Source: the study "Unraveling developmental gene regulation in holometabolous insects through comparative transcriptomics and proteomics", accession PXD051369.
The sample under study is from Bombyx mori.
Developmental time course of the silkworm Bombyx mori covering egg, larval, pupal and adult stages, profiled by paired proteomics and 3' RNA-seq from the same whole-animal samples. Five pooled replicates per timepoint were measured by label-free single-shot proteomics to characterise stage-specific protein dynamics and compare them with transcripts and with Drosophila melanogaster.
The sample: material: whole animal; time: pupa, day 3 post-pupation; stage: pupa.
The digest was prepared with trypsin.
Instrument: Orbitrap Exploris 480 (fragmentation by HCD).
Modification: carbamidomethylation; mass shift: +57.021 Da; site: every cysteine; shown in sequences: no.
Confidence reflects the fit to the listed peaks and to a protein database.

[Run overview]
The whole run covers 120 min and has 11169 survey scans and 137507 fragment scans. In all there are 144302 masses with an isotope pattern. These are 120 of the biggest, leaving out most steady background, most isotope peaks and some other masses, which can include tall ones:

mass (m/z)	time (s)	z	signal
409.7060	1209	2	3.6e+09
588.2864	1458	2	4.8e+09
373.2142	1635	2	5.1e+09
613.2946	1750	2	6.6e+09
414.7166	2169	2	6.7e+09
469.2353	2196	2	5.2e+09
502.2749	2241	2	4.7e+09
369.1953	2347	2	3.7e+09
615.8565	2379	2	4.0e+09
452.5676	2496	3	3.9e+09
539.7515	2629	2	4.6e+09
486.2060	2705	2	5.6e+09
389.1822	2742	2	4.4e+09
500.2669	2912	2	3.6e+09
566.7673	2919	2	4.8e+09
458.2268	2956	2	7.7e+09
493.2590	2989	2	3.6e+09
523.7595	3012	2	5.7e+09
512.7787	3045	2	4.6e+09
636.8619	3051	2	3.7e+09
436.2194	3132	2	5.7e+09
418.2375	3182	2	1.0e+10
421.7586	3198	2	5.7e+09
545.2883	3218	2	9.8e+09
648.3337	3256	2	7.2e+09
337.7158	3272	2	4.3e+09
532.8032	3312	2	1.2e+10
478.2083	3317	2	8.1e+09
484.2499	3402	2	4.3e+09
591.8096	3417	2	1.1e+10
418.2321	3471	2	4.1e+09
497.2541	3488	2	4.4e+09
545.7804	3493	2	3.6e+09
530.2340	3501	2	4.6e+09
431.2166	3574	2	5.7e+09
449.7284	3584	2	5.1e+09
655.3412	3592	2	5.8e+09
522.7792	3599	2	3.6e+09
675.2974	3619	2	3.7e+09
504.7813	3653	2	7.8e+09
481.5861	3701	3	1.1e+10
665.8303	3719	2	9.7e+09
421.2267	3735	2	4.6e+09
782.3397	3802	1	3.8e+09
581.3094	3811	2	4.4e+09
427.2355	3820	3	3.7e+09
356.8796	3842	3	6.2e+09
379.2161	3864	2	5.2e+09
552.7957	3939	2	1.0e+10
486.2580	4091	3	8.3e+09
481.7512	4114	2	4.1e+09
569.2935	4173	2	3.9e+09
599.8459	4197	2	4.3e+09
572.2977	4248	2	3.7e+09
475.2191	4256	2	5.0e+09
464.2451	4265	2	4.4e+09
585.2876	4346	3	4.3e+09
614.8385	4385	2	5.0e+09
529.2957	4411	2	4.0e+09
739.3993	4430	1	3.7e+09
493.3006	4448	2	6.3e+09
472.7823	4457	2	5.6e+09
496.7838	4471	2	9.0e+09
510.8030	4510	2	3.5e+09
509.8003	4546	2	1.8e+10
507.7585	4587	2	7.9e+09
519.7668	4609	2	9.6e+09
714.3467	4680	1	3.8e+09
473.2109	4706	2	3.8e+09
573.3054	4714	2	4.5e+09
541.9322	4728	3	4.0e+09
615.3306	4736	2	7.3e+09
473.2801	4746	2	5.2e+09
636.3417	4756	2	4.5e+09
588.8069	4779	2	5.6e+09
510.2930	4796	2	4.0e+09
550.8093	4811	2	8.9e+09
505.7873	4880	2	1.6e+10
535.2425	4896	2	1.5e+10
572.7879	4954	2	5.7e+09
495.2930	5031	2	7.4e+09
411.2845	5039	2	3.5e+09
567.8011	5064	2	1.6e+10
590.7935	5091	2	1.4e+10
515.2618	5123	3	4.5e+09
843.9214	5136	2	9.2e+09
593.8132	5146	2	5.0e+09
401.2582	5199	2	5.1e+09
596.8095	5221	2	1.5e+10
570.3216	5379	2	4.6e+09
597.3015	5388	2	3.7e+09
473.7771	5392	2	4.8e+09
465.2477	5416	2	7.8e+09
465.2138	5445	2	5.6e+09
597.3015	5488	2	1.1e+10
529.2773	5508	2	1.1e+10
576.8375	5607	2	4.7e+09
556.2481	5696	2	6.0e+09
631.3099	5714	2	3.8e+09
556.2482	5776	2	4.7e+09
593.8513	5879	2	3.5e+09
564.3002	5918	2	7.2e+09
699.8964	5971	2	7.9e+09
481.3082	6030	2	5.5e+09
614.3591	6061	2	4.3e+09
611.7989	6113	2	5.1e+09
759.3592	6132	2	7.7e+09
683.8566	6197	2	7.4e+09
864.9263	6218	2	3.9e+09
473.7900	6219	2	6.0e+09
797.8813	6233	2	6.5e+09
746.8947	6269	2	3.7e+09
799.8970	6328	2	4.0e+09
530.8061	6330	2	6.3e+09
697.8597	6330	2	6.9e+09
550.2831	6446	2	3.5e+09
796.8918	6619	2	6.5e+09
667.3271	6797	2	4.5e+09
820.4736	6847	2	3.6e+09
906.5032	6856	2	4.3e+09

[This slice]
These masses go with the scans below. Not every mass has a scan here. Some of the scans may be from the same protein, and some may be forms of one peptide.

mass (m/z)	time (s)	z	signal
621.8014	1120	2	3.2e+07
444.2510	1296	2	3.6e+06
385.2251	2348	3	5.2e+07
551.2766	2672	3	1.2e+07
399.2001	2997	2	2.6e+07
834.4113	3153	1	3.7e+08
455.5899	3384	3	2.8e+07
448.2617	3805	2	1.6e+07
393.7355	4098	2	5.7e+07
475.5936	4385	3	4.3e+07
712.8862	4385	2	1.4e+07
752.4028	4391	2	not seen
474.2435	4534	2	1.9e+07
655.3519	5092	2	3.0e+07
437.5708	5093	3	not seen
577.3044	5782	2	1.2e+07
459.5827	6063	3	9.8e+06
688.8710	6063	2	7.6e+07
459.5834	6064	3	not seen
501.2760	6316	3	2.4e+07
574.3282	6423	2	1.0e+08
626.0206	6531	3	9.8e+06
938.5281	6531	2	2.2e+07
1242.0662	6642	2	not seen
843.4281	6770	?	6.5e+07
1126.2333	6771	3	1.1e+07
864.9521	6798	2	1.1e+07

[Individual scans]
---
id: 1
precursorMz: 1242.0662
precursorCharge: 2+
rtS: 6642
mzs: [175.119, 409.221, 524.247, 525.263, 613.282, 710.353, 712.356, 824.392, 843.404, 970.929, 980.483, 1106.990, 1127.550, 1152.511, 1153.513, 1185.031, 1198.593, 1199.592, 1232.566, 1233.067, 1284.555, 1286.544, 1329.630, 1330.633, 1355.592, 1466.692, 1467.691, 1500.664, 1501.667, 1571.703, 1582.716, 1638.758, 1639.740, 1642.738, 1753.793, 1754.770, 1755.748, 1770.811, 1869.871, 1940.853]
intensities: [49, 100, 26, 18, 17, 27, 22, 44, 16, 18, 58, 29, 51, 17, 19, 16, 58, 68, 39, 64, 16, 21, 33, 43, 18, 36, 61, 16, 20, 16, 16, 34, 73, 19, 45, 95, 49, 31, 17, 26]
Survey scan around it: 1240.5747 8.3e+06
Fragment annotation:
m/z 175.119: y1
m/z 613.282: b6
m/z 712.356: b7
m/z 1232.566: parent-18^2
m/z 1233.067: parent-17^2
m/z 1286.544: y10
m/z 1500.664: y12
m/z 1501.667: y12 13C
m/z 1571.703: y13
m/z 1642.738: y14
m/z 1753.793: y15-17
m/z 1770.811: y15
m/z 1869.871: y16
Sequences that fit:
1. ESDPALVQAATICYLCAMSPER with an M+1 precursor (prob. 0.80)
Protein: Protein transport protein Sec31A (A0A8R2MBY7), if the peptide is right

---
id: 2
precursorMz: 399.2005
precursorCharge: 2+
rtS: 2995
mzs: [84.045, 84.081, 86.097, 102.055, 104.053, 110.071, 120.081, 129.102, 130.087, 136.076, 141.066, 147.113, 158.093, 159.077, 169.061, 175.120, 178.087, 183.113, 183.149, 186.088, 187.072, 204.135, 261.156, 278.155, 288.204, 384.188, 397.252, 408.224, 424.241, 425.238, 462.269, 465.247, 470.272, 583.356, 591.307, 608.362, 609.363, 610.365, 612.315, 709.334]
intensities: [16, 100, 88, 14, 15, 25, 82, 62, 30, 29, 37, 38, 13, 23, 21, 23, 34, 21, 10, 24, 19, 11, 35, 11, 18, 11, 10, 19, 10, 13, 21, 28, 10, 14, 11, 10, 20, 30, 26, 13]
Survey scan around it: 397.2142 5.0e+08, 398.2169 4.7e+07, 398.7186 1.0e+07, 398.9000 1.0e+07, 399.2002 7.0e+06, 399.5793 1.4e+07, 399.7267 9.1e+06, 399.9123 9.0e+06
Fragment annotation:
m/z 84.081: imm(K-17)
m/z 120.081: imm(F)
m/z 129.102: y1-18
m/z 130.087: y1-17
m/z 147.113: y1
m/z 158.093: a2
m/z 169.061: b2-17
m/z 186.088: b2
m/z 204.135: y2
m/z 261.156: y3
m/z 408.224: y4
m/z 465.247: y5
m/z 612.315: y6
m/z 709.334: y7-17
Sequences that fit:
1. ANFGFGGK (prob. 0.99)
Protein: Protein transport protein Sec31A (A0A8R2MBY7)

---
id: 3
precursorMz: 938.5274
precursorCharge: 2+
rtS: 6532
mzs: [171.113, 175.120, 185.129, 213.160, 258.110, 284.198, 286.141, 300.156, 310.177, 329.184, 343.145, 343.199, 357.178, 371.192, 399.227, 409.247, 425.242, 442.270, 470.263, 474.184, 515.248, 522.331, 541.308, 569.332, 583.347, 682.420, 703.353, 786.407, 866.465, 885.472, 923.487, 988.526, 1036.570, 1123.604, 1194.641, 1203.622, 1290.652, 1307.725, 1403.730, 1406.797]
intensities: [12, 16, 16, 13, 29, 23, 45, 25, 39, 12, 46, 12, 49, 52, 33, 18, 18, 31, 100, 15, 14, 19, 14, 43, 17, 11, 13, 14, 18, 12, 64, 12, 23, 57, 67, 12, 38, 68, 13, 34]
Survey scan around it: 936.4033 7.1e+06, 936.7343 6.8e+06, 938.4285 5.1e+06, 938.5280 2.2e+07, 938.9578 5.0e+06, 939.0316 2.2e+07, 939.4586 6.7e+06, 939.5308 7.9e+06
Fragment annotation:
m/z 171.113: b2
m/z 185.129: int(AL)
m/z 213.160: int(LV)
m/z 258.110: int(QE)
m/z 284.198: int(ALV)
m/z 286.141: b3
m/z 300.156: int(DAL)
m/z 310.177: y2
m/z 329.184: a4
m/z 357.178: b4
m/z 371.192: int(QEL)
m/z 399.227: int(DALV)
m/z 409.247: y3
m/z 442.270: a5
m/z 470.263: b5
m/z 522.331: y4
m/z 569.332: b6
m/z 682.420: b7
m/z 866.465: y7
m/z 923.487: y8
m/z 1036.570: y9
m/z 1123.604: y10
m/z 1194.641: y11
m/z 1307.725: y12
m/z 1406.797: y13
Sequences that fit:
1. VADALVIASLGSQELVYK (prob. 0.99)
Protein: Protein transport protein Sec31A (A0A8R2MBY7)

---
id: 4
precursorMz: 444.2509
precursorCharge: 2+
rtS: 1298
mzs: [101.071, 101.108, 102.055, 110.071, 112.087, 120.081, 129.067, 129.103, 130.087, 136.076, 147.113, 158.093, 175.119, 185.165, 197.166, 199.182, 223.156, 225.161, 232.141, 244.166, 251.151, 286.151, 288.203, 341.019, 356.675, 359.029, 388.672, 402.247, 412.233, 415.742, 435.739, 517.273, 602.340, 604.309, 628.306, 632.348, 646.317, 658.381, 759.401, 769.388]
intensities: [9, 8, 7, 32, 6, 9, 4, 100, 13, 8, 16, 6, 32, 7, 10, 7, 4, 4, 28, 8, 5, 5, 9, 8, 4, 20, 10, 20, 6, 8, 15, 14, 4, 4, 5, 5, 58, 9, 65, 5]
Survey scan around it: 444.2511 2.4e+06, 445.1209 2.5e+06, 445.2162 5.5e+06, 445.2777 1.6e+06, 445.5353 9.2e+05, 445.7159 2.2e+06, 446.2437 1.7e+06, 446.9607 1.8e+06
Fragment annotation:
m/z 101.071: imm(Q)
m/z 101.108: a1
m/z 102.055: imm(E)
m/z 112.087: imm(R-17)
m/z 158.093: y1-17
m/z 175.119: y1
m/z 225.161: b2-17
m/z 286.151: y2-17
m/z 402.247: y3
m/z 435.739: parent-17^2
m/z 517.273: y4
m/z 628.306: y5-18
m/z 646.317: y5
m/z 759.401: y6
Sequences that fit:
1. KLEDVQR (prob. 0.98)
Protein: Protein transport protein Sec31A (A0A8R2MBY7)

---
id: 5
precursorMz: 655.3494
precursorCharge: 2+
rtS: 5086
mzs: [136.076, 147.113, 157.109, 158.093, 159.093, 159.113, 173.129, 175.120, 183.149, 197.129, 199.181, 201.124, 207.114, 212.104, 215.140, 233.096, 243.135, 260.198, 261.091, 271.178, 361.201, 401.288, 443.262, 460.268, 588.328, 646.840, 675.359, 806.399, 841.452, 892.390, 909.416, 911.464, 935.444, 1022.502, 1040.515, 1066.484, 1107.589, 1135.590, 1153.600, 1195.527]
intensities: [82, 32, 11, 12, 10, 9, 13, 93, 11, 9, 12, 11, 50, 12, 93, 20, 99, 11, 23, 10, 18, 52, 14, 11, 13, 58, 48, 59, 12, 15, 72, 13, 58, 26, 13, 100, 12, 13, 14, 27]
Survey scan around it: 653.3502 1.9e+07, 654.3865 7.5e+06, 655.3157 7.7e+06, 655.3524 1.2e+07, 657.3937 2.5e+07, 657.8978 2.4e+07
Fragment annotation:
m/z 136.076: imm(Y)
m/z 157.109: y1-18
m/z 158.093: y1-17
m/z 175.120: y1
m/z 271.178: y2-17
m/z 401.288: y3
m/z 646.840: parent-17^2
m/z 892.390: b7-17
m/z 909.416: b7
m/z 911.464: y7
m/z 1022.502: b8
m/z 1040.515: y8
m/z 1107.589: a9
m/z 1135.590: b9
m/z 1153.600: y9
Sequences that fit:
1. RLETMYDLLR (prob. 0.99)
Protein: Protein transport protein Sec31A (A0A8R2MBY7)
Further peaks fit a co-eluting peptide: IEMEMSQVWR, charge 2, m/z 654.81; its peaks: b2 243.135, y2 361.201, y3 460.268, y4 588.328, y5 675.359, y6 806.399, y7 935.444, y8 1066.484, y9 1195.527

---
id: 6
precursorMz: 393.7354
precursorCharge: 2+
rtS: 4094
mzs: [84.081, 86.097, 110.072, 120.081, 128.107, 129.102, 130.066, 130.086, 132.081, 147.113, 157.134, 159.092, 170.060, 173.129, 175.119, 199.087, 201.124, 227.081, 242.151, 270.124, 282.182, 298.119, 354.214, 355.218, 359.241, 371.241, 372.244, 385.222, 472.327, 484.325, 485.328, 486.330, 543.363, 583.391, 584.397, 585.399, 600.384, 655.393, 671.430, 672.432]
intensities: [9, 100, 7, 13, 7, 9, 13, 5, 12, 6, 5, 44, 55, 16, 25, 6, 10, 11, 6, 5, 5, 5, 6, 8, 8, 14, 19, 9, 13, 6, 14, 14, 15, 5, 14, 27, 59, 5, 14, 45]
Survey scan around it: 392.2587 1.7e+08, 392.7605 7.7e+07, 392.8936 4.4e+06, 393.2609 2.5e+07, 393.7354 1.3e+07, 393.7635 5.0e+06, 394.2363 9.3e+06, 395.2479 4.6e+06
Fragment annotation:
m/z 86.097: imm(L/I)
m/z 159.092: imm(W)
m/z 175.119: y1
m/z 242.151: int(GAL)
m/z 359.241: y3
m/z 385.222: parent-17^2
m/z 472.327: y4
m/z 543.363: y5
m/z 600.384: y6
Sequences that fit:
1. WGALLAR (prob. 0.99)
Protein: Protein transport protein Sec31A (A0A8R2MBY7)

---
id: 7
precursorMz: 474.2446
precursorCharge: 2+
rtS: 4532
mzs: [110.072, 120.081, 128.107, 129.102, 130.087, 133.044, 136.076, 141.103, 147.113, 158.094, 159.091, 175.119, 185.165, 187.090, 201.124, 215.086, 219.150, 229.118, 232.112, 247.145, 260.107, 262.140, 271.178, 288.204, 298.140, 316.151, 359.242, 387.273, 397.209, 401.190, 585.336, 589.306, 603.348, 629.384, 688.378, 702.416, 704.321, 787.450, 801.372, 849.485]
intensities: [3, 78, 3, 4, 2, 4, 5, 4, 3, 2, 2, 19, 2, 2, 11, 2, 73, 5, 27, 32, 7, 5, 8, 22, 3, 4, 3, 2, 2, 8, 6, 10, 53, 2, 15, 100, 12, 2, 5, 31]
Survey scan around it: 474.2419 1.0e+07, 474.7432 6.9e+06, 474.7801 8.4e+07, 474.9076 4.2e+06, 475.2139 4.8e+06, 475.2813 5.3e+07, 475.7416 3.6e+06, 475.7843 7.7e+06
Fragment annotation:
m/z 133.044: a1
m/z 158.094: y1-17
m/z 159.091: imm(W)
m/z 175.119: y1
m/z 232.112: a2
m/z 260.107: b2
m/z 271.178: y2-17
m/z 288.204: y2
m/z 589.306: y4
m/z 688.378: y5
m/z 787.450: y6
Sequences that fit:
1. CVVWDLR (prob. 0.99)
Protein: Protein transport protein Sec31A (A0A8R2MBY7)
Further peaks fit a co-eluting peptide: VFVESVLR, charge 2, m/z 474.78; its peaks: b2 247.145, y3 387.273, y5 603.348, y6 702.416, y7 849.485

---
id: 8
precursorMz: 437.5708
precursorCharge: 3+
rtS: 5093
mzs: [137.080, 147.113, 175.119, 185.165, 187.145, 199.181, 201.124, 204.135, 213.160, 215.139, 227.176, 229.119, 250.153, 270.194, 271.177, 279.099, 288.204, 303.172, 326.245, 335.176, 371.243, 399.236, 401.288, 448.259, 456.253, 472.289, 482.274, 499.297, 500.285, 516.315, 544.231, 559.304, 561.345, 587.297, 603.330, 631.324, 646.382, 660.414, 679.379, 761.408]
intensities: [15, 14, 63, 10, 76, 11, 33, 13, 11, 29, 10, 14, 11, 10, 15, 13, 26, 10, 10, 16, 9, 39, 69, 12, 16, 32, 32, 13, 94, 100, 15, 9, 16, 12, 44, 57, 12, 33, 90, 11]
Fragment annotation:
m/z 175.119: y1
m/z 199.181: int(LL-28)
m/z 201.124: int(DL-28)
m/z 227.176: int(LL)
m/z 229.119: int(DL)
m/z 270.194: b2
m/z 271.177: y2-17
m/z 279.099: int(YD)
m/z 288.204: y2
m/z 371.243: a3
m/z 399.236: b3
m/z 401.288: y3
m/z 472.289: a4
m/z 482.274: b4-18
m/z 500.285: b4
m/z 516.315: y4
m/z 603.330: a5
m/z 631.324: b5
m/z 679.379: y5
Sequences that fit:
1. RLETMYDLLR with an M+1 precursor (prob. 0.99)
Protein: Protein transport protein Sec31A (A0A8R2MBY7)

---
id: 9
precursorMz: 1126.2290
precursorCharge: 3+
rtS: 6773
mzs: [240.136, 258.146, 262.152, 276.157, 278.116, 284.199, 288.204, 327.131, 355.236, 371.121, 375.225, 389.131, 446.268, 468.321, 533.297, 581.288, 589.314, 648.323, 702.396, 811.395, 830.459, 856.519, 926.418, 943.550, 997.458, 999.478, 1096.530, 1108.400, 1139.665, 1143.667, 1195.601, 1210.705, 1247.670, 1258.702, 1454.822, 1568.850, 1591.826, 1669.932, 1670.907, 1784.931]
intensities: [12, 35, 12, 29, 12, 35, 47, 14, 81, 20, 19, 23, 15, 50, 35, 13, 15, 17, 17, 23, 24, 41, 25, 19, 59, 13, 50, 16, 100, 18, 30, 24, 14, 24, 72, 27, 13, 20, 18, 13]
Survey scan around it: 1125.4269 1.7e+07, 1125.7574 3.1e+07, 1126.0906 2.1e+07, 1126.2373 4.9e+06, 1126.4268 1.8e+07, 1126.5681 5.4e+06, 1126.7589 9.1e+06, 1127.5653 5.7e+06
Fragment annotation:
m/z 240.136: b3-18
m/z 258.146: b3
m/z 288.204: y2
m/z 355.236: int(IQL)
m/z 581.288: b5
m/z 589.314: y4
m/z 702.396: y5
m/z 830.459: y6
m/z 943.550: y7
m/z 1139.665: y9
m/z 1210.705: y10
m/z 1247.670: b12
m/z 1568.850: y13
m/z 1591.826: b15
m/z 1784.931: y15
Sequences that fit:
1. AVSWHPGVATQLCLASEDDQAPVIQLWDLR with an M+1 precursor (prob. 0.55)
2. AVSWHPGVATQLCLASEDDQ[Deamidated]APVIQLWDLR (prob. 0.30)
The extra dalton could be deamidation or an isotope peak.
Protein: Protein transport protein Sec31A (A0A8R2MBY7)

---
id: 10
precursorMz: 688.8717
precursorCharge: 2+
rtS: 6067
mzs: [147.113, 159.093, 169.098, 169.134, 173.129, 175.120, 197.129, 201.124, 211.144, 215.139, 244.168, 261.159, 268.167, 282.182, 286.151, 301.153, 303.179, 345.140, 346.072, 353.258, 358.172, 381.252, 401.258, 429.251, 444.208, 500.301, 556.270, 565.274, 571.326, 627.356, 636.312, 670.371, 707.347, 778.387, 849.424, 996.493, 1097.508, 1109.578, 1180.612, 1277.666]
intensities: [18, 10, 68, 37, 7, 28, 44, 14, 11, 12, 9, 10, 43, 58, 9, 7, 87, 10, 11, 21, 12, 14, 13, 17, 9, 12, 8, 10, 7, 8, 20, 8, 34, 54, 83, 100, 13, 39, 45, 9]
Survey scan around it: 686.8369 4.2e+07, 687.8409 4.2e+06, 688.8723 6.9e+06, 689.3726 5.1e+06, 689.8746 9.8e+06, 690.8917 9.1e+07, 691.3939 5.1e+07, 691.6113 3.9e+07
Fragment annotation:
m/z 169.098: int(PA)
m/z 169.134: a2
m/z 175.120: y1
m/z 197.129: b2
m/z 261.159: int(LF)
m/z 268.167: b3
m/z 282.182: int(PAL)
m/z 286.151: y2-17
m/z 303.179: y2
m/z 353.258: a4
m/z 381.252: b4
m/z 429.251: int(PALF)
m/z 565.274: y4
m/z 571.326: int(PALFAA)
m/z 636.312: y5
m/z 707.347: y6
m/z 778.387: y7
m/z 849.424: y8
m/z 996.493: y9
m/z 1109.578: y10
m/z 1180.612: y11
m/z 1277.666: y12
Sequences that fit:
1. VPALFAAAAFDQR (prob. 0.99)
Protein: Protein transport protein Sec31A (A0A8R2MBY7)

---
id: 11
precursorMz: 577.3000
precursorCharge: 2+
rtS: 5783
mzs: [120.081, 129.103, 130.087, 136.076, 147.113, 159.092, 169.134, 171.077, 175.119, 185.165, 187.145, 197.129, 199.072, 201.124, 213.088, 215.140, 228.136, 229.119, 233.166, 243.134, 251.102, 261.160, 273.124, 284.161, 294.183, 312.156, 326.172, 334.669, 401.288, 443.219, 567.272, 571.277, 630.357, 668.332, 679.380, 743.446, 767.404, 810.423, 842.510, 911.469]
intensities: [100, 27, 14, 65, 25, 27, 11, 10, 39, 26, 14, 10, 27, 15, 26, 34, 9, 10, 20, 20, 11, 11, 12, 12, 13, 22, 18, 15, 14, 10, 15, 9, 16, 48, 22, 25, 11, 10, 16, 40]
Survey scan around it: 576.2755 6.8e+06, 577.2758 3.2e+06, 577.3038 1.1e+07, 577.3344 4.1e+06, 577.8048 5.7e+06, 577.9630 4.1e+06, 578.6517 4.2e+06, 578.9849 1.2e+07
Compared with scan 5, this peptide measures about 156.10 Da lighter. The peaks in common include that scan's y1, y3 and y7.
Fragment annotation:
m/z 136.076: imm(Y)
m/z 175.119: y1
m/z 215.140: a2
m/z 243.134: b2
m/z 326.172: b3-18
m/z 401.288: y3
m/z 679.380: y5
m/z 810.423: y6
m/z 911.469: y7
Sequences that fit:
1. LETMYDLLR (prob. 0.99)
Protein: Protein transport protein Sec31A (A0A8R2MBY7)

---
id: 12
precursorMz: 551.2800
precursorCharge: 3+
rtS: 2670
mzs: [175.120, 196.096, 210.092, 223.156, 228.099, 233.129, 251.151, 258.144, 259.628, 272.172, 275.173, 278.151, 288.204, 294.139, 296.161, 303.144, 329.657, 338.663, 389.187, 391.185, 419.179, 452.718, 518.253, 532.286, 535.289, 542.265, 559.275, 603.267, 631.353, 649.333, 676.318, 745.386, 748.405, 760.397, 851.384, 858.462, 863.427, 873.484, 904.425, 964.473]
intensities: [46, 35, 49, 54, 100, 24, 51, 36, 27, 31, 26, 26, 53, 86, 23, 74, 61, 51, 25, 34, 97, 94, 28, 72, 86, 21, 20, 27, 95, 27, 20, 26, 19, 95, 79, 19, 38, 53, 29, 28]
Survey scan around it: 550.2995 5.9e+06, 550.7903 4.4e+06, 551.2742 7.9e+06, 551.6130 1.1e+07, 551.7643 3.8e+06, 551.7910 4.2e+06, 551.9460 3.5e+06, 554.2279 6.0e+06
Fragment annotation:
m/z 210.092: b4^2
m/z 258.144: y2-17
m/z 259.628: b5^2
m/z 275.173: y2
m/z 294.139: b6-18^2
m/z 303.144: b6^2
m/z 329.657: b7-18^2
m/z 338.663: b7^2
m/z 391.185: a4
m/z 419.179: b4
m/z 452.718: b9^2
m/z 518.253: b5
m/z 535.289: y4
m/z 559.275: b11^2
m/z 649.333: y5
m/z 676.318: b7
m/z 748.405: y6
m/z 863.427: y7
m/z 904.425: b9
Sequences that fit:
1. HSGHVSALDVNPYQK (prob. 0.99)
Protein: Protein transport protein Sec31A (A0A8R2MBY7)

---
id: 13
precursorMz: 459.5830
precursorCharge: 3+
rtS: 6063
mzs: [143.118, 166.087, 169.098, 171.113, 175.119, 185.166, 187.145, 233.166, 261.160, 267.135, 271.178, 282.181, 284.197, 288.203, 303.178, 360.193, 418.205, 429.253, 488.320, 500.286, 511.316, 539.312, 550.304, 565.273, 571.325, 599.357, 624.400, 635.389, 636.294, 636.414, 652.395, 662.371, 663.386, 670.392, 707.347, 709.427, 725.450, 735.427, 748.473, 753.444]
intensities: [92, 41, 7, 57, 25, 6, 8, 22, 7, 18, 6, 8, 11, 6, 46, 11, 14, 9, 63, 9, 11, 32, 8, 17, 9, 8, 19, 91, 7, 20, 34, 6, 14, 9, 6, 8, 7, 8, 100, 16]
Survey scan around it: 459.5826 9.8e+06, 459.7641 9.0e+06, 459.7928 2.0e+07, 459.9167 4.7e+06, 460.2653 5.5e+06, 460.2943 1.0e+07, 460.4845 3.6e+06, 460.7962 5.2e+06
The same neutral mass as scan 10, at another charge and at about the same time. The peaks in common include scan 10's y1, y2, y4 and y6.
Fragment annotation:
m/z 175.119: y1
m/z 303.178: y2
m/z 418.205: y3
m/z 565.273: y4
m/z 599.357: b6
m/z 670.392: b7
m/z 707.347: y6
Sequences that fit:
1. VPALFAAAAFDQR (prob. 0.90)
Protein: Protein transport protein Sec31A (A0A8R2MBY7)
Further peaks fit a co-eluting peptide: AVLFSILR, charge 2, m/z 459.79; its peaks: b2 171.113, b3 284.197, y2 288.203, y4 488.320, y5 635.389, y6 748.473

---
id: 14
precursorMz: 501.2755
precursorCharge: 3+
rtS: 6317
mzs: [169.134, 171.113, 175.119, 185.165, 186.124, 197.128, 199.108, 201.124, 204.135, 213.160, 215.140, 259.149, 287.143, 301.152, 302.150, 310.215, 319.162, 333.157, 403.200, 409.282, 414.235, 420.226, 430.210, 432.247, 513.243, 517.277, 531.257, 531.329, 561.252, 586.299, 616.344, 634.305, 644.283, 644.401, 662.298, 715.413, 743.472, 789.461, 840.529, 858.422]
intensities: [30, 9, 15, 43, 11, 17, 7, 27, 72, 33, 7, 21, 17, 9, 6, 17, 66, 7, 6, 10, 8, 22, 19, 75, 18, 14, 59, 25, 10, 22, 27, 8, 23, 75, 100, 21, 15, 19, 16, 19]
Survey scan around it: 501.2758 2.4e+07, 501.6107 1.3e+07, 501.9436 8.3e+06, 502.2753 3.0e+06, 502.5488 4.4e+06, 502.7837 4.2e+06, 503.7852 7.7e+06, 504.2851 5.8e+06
Fragment annotation:
m/z 169.134: int(PV-28)
m/z 171.113: a2
m/z 185.165: int(VL-28)
m/z 186.124: y2-18
m/z 197.128: int(PV)
m/z 199.108: b2
m/z 204.135: y2
m/z 213.160: int(VL)
m/z 301.152: y3-18
m/z 302.150: int(PFG)
m/z 310.215: int(PVL)
m/z 319.162: y3
m/z 333.157: int(FGQ)
m/z 403.200: b4
m/z 409.282: int(PVLV)
m/z 414.235: y4-18
m/z 430.210: int(PFGQ)
m/z 432.247: y4
m/z 513.243: b5-18
m/z 531.257: b5
m/z 561.252: int(PFGQM)
m/z 634.305: a6
m/z 644.283: b6-18
m/z 644.401: y6
m/z 662.298: b6
m/z 743.472: y7
m/z 840.529: y8
m/z 858.422: b8
Sequences that fit:
1. TPFGQMPVLVIDGK (prob. 0.75)

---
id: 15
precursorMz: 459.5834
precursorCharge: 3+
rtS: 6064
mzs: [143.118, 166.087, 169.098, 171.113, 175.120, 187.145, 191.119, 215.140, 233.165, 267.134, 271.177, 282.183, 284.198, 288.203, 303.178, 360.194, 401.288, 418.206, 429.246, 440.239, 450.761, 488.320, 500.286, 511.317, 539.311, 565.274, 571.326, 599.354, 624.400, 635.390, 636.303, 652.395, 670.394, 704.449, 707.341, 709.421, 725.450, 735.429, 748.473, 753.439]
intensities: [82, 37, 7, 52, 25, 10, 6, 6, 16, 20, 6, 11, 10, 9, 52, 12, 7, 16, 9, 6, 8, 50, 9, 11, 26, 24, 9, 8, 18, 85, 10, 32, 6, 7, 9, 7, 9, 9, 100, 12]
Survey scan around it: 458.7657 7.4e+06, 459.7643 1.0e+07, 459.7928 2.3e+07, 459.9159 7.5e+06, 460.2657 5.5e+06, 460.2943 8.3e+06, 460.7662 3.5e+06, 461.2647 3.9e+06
The same neutral mass as scan 10, at another charge and at about the same time. Recurring here: scan 10's y1, y2 and y4.
Fragment annotation:
m/z 175.120: y1
m/z 282.183: int(PAL)
m/z 303.178: y2
m/z 418.206: y3
m/z 500.286: int(PALFA)
m/z 565.274: y4
m/z 571.326: int(PALFAA)
m/z 599.354: b6
m/z 670.394: b7
Sequences that fit:
1. VPALFAAAAFDQR (prob. 0.99)
Protein: Protein transport protein Sec31A (A0A8R2MBY7)
Further peaks fit a co-eluting peptide: AVLFSILR, charge 2, m/z 459.79; its peaks: b2 171.113, b3 284.198, y2 288.203, y3 401.288, y4 488.320, y5 635.390, y6 748.473

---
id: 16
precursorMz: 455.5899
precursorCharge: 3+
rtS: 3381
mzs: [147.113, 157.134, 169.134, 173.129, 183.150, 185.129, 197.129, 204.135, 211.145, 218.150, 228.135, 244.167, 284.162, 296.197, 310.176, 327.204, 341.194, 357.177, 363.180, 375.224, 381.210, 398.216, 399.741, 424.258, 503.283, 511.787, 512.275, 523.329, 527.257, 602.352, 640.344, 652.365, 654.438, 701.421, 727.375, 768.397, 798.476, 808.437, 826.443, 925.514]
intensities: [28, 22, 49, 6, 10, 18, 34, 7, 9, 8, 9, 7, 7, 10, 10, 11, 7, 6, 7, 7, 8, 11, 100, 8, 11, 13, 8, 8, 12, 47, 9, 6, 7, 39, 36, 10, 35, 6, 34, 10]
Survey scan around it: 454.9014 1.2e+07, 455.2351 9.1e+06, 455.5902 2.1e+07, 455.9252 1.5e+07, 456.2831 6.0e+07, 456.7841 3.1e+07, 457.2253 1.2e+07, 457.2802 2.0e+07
Fragment annotation:
m/z 147.113: y1
m/z 157.134: a2
m/z 185.129: b2
m/z 204.135: y2
m/z 284.162: int(SPV)
m/z 296.197: int(PVV)
m/z 341.194: y3
m/z 398.216: y4
m/z 511.787: y10^2
m/z 527.257: y5
m/z 640.344: y6
m/z 727.375: y7
m/z 808.437: y8-18
m/z 826.443: y8
m/z 925.514: y9
Sequences that fit:
1. LAASPVVSLEGHGK (prob. 0.99)
Protein: Protein transport protein Sec31A (A0A8R2MBY7)
Further peaks fit a co-eluting peptide: LPVVQVEK, charge 2, m/z 456.28; its peaks: b2 211.145, y3 375.224, y4 503.283, y5 602.352, y6 701.421, y7 798.476

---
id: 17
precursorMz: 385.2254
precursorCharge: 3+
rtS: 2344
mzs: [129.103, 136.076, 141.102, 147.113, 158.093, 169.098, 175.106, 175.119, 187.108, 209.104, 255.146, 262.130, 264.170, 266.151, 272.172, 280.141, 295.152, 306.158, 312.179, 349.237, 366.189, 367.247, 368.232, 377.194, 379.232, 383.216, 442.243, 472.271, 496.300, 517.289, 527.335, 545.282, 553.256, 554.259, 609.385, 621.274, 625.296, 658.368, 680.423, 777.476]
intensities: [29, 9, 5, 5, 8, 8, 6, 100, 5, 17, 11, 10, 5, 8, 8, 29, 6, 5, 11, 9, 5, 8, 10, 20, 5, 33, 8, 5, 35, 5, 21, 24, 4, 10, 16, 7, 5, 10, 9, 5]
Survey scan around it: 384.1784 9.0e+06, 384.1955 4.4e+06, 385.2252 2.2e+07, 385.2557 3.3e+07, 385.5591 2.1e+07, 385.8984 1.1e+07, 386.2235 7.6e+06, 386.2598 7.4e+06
Fragment annotation:
m/z 141.102: int(AP-28)
m/z 158.093: y1-17
m/z 169.098: int(AP)
m/z 175.119: y1
m/z 209.104: b2
m/z 262.130: b3-18
m/z 266.151: int(APP)
m/z 280.141: b3
m/z 295.152: y2-17
m/z 312.179: y2
m/z 366.189: y3-17
m/z 377.194: b4
m/z 379.232: int(PPAL)
m/z 383.216: y3
m/z 496.300: y4
m/z 517.289: a6
m/z 545.282: b6
m/z 609.385: y5
m/z 658.368: b7
m/z 680.423: y6
m/z 777.476: y7
Sequences that fit:
1. HAAPPALLAHR (prob. 0.99)
Protein: Protein transport protein Sec31A (A0A8R2MBY7)

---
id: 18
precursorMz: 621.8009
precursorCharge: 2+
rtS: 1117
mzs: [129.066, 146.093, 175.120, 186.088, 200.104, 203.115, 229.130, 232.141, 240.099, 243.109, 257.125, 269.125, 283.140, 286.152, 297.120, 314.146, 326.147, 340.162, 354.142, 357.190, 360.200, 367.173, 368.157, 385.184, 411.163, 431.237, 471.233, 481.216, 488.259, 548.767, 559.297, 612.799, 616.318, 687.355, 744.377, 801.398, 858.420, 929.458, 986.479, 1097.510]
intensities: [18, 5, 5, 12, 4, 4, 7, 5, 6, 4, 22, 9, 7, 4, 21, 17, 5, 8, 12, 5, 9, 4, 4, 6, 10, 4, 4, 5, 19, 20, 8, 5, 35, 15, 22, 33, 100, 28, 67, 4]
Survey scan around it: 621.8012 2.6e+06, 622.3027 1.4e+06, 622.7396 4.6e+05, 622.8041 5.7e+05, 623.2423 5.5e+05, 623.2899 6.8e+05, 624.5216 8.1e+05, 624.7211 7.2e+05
Fragment annotation:
m/z 129.066: b2
m/z 175.120: y1
m/z 186.088: int(QG)
m/z 200.104: int(AQ)
m/z 229.130: a3
m/z 232.141: y2
m/z 240.099: b3-17
m/z 243.109: int(GAGG)
m/z 257.125: b3
m/z 286.152: y3-17
m/z 297.120: b4-17
m/z 314.146: b4
m/z 357.190: a5
m/z 360.200: y4
m/z 367.173: b5-18
m/z 368.157: b5-17
m/z 385.184: b5
m/z 431.237: y5
m/z 471.233: y6-17
m/z 481.216: b7-18
m/z 488.259: y6
m/z 559.297: y7
m/z 612.799: parent-18^2
m/z 616.318: y8
m/z 687.355: y9
m/z 744.377: y10
m/z 801.398: y11
m/z 858.420: y12
m/z 929.458: y13
m/z 986.479: y14
m/z 1097.510: y15-17
Sequences that fit:
1. GAQGAGGGAGAGAGAGR (prob. 0.99)
Protein: Protein transport protein Sec31A (A0A8R2MBY7)

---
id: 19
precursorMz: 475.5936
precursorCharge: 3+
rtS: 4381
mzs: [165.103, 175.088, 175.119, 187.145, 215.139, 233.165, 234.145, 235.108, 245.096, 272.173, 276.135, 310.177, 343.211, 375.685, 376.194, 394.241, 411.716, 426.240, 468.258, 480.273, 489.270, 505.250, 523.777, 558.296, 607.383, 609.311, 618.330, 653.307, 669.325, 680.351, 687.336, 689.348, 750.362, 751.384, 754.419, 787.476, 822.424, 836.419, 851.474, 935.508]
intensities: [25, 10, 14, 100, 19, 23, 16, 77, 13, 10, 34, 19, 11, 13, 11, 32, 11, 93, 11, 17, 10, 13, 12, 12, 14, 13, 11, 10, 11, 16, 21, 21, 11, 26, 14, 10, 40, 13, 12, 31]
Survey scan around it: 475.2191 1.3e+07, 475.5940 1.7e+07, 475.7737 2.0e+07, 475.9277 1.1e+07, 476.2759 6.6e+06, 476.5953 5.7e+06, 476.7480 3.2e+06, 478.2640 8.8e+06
Fragment annotation:
m/z 175.119: y1
m/z 187.145: a2
m/z 215.139: b2
m/z 272.173: y2
m/z 343.211: y3
m/z 376.194: y7^2
m/z 411.716: y8^2
m/z 468.258: y9^2
m/z 480.273: y4
m/z 523.777: y10-17^2
m/z 609.311: y5
m/z 680.351: y6
m/z 751.384: y7
m/z 822.424: y8
m/z 935.508: y9
Sequences that fit:
1. TLFQLAAAEHAPR (prob. 0.99)
Protein: Protein transport protein Sec31A (A0A8R2MBY7)

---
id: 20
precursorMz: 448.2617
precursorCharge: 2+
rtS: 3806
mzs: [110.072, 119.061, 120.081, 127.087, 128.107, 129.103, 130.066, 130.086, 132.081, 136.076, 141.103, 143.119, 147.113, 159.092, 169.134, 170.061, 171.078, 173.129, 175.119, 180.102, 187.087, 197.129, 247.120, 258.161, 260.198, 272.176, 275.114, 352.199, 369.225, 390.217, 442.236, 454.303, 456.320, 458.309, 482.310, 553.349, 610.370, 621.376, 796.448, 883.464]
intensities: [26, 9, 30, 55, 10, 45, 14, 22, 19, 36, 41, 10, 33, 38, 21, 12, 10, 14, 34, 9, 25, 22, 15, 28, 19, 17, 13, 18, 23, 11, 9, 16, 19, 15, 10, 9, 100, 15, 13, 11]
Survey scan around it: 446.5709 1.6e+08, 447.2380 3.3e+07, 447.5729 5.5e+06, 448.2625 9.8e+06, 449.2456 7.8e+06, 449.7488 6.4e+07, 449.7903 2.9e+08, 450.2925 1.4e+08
Fragment annotation:
m/z 159.092: imm(W)
m/z 175.119: y1
m/z 258.161: a2
m/z 352.199: y3-17
m/z 369.225: y3
m/z 390.217: y7-17^2
m/z 482.310: y4
m/z 553.349: y5
m/z 610.370: y6
m/z 796.448: y7
Sequences that fit:
1. VWGALPPR (prob. 0.99)
Protein: Protein transport protein Sec31A (A0A8R2MBY7)

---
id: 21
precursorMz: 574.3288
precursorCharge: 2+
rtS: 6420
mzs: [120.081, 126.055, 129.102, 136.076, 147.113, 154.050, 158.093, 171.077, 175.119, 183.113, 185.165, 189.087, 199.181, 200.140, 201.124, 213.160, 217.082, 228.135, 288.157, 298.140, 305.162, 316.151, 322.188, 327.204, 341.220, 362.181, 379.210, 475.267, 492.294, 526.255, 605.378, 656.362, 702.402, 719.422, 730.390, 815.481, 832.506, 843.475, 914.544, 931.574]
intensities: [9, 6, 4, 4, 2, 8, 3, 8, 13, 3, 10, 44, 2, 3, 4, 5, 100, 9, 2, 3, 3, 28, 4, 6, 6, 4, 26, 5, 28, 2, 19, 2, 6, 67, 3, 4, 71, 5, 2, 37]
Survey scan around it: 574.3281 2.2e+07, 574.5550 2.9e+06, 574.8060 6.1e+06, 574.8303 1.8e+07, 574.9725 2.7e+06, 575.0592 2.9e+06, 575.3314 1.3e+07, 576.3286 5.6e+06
Fragment annotation:
m/z 120.081: imm(F)
m/z 158.093: y1-17
m/z 175.119: y1
m/z 185.165: int(VL-28)
m/z 189.087: a2
m/z 200.140: int(LN-28)
m/z 213.160: int(VL)
m/z 217.082: b2
m/z 228.135: int(LN)
m/z 288.157: a3
m/z 298.140: b3-18
m/z 305.162: y2-17
m/z 316.151: b3
m/z 322.188: y2
m/z 327.204: int(VLN)
m/z 341.220: int(LNL)
m/z 362.181: y3-17
m/z 379.210: y3
m/z 475.267: y4-17
m/z 492.294: y4
m/z 526.255: b5-17
m/z 605.378: y5
m/z 656.362: b6
m/z 702.402: y6-17
m/z 719.422: y6
m/z 815.481: y7-17
m/z 832.506: y7
m/z 914.544: y8-17
m/z 931.574: y8
Sequences that fit:
1. SEVLNLLGFR (prob. 0.99)
Protein: Protein transport protein Sec31A (A0A8R2MBY7)

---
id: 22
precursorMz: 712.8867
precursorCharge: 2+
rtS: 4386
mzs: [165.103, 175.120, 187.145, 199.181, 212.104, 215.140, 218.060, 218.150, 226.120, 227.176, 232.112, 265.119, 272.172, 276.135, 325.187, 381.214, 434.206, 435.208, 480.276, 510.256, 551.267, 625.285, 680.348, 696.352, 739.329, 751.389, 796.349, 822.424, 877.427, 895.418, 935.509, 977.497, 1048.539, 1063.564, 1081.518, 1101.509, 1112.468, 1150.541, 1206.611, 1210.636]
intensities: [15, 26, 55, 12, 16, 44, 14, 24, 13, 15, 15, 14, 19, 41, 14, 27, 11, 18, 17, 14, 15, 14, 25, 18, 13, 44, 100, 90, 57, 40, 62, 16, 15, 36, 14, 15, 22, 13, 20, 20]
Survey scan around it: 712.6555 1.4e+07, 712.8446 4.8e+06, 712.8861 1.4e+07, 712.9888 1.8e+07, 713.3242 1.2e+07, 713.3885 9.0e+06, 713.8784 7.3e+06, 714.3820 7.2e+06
Same neutral mass as scan 19, in a different charge state and at about the same time. The peaks in common include that scan's b2, y1, y2, y6, y7, y8 and y9.
Fragment annotation:
m/z 175.120: y1
m/z 187.145: a2
m/z 215.140: b2
m/z 272.172: y2
m/z 276.135: int(FQ)
m/z 680.348: y6
m/z 751.389: y7
m/z 822.424: y8
m/z 935.509: y9
m/z 1063.564: y10
m/z 1210.636: y11
Sequences that fit:
1. TLFQLAAAEHAPR (prob. 0.99)
Protein: Protein transport protein Sec31A (A0A8R2MBY7)

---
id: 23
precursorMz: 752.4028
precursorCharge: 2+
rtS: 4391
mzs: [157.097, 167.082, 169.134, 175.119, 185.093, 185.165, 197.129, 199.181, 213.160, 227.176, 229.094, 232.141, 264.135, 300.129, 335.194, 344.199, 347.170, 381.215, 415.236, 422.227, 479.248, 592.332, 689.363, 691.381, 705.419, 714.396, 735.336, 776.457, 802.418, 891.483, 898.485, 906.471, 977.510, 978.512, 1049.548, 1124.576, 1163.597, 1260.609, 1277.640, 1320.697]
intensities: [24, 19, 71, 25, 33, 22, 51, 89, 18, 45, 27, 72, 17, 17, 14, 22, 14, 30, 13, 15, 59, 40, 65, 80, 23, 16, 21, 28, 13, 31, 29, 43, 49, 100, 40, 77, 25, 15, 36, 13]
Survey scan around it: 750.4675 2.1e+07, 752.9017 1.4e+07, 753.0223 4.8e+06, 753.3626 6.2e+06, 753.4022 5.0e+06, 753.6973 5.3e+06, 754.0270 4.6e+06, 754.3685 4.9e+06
Fragment annotation:
m/z 199.181: a2
m/z 227.176: b2
m/z 229.094: int(NN)
m/z 335.194: y3
m/z 422.227: y4
m/z 479.248: y5
m/z 592.332: y6
m/z 705.419: y7
m/z 776.457: y8
m/z 891.483: y9
m/z 978.512: y10
m/z 1049.548: y11
m/z 1163.597: y12
m/z 1260.609: y13-17
m/z 1277.640: y13
Sequences that fit:
1. LLNNASDALLGSSTK (prob. 0.99)
Protein: Protein transport protein Sec31A (A0A8R2MBY7)

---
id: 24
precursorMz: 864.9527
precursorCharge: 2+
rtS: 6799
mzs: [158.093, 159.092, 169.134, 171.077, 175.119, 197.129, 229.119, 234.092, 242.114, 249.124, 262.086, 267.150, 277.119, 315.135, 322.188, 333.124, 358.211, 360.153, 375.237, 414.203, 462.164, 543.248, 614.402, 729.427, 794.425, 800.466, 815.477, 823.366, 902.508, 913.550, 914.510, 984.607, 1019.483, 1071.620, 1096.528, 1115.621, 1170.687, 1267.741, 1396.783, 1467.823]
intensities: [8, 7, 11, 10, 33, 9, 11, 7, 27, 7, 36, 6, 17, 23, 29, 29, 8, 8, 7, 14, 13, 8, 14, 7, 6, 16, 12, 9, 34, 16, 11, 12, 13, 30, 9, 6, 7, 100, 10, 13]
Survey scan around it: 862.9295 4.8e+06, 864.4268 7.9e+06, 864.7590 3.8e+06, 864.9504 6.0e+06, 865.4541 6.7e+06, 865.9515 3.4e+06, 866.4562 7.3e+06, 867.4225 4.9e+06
Fragment annotation:
m/z 158.093: y1-17
m/z 169.134: int(PV-28)
m/z 175.119: y1
m/z 197.129: int(PV)
m/z 234.092: a2
m/z 262.086: b2
m/z 333.124: b3
m/z 462.164: b4
m/z 614.402: y6
m/z 729.427: y7
m/z 800.466: y8
m/z 913.550: y9
m/z 1071.620: y11
m/z 1170.687: y12
m/z 1267.741: y13
m/z 1396.783: y14
m/z 1467.823: y15
Sequences that fit:
1. TCAEPVSALADALLAAR (prob. 0.99)
Protein: Protein transport protein Sec31A (A0A8R2MBY7)
Further peaks fit a co-eluting peptide: DVEHNIDLTYFENVSGNVAVSIR, charge 3, m/z 864.43; its peaks: y3 375.237, y8 815.477, b7 823.366, y9 902.508, y11 1115.621

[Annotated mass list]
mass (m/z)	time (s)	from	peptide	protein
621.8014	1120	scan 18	GAQGAGGGAGAGAGAGR	Protein transport protein Sec31A (A0A8R2MBY7)
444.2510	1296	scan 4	KLEDVQR	Protein transport protein Sec31A (A0A8R2MBY7)
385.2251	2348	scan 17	HAAPPALLAHR	Protein transport protein Sec31A (A0A8R2MBY7)
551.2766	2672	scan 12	HSGHVSALDVNPYQK	Protein transport protein Sec31A (A0A8R2MBY7)
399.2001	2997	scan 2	ANFGFGGK	Protein transport protein Sec31A (A0A8R2MBY7)
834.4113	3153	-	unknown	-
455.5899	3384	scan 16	LAASPVVSLEGHGK	Protein transport protein Sec31A (A0A8R2MBY7)
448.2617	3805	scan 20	VWGALPPR	Protein transport protein Sec31A (A0A8R2MBY7)
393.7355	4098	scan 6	WGALLAR	Protein transport protein Sec31A (A0A8R2MBY7)
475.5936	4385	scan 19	TLFQLAAAEHAPR	Protein transport protein Sec31A (A0A8R2MBY7)
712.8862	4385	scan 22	TLFQLAAAEHAPR	Protein transport protein Sec31A (A0A8R2MBY7)
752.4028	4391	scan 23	LLNNASDALLGSSTK	Protein transport protein Sec31A (A0A8R2MBY7)
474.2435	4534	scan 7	CVVWDLR	Protein transport protein Sec31A (A0A8R2MBY7)
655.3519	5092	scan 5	RLETMYDLLR	Protein transport protein Sec31A (A0A8R2MBY7)
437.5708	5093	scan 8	RLETMYDLLR with an M+1 precursor	Protein transport protein Sec31A (A0A8R2MBY7)
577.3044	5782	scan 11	LETMYDLLR	Protein transport protein Sec31A (A0A8R2MBY7)
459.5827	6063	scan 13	VPALFAAAAFDQR	Protein transport protein Sec31A (A0A8R2MBY7)
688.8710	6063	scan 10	VPALFAAAAFDQR	Protein transport protein Sec31A (A0A8R2MBY7)
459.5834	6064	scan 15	VPALFAAAAFDQR	Protein transport protein Sec31A (A0A8R2MBY7)
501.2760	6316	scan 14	TPFGQMPVLVIDGK (uncertain)	-
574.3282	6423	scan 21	SEVLNLLGFR	Protein transport protein Sec31A (A0A8R2MBY7)
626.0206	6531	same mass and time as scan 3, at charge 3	VADALVIASLGSQELVYK	Protein transport protein Sec31A (A0A8R2MBY7)
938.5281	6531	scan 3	VADALVIASLGSQELVYK	Protein transport protein Sec31A (A0A8R2MBY7)
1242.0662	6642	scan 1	ESDPALVQAATICYLCAMSPER with an M+1 precursor (uncertain)	Protein transport protein Sec31A (A0A8R2MBY7), if the peptide is right
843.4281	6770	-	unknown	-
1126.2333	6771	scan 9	AVSWHPGVATQLCLASEDDQAPVIQLWDLR with an M+1 precursor (uncertain)	Protein transport protein Sec31A (A0A8R2MBY7)
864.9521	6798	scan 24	TCAEPVSALADALLAAR	Protein transport protein Sec31A (A0A8R2MBY7)

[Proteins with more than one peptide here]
- Scans 2, 3, 4, 5, 6, 7, 8, 9, 10, 11, 12, 13, 15, 16, 17, 18, 19, 20, 21, 22, 23 and 24: 18 peptides of Protein transport protein Sec31A (A0A8R2MBY7). These scans cover residues 97-126, 183-189, 208-251, 309-321, 360-376, 392-399, 486-495, 578-595, 604-627, 688-706, 1113-1129 and 1181-1193 of its 1193 residues. Scan 1 may belong here too.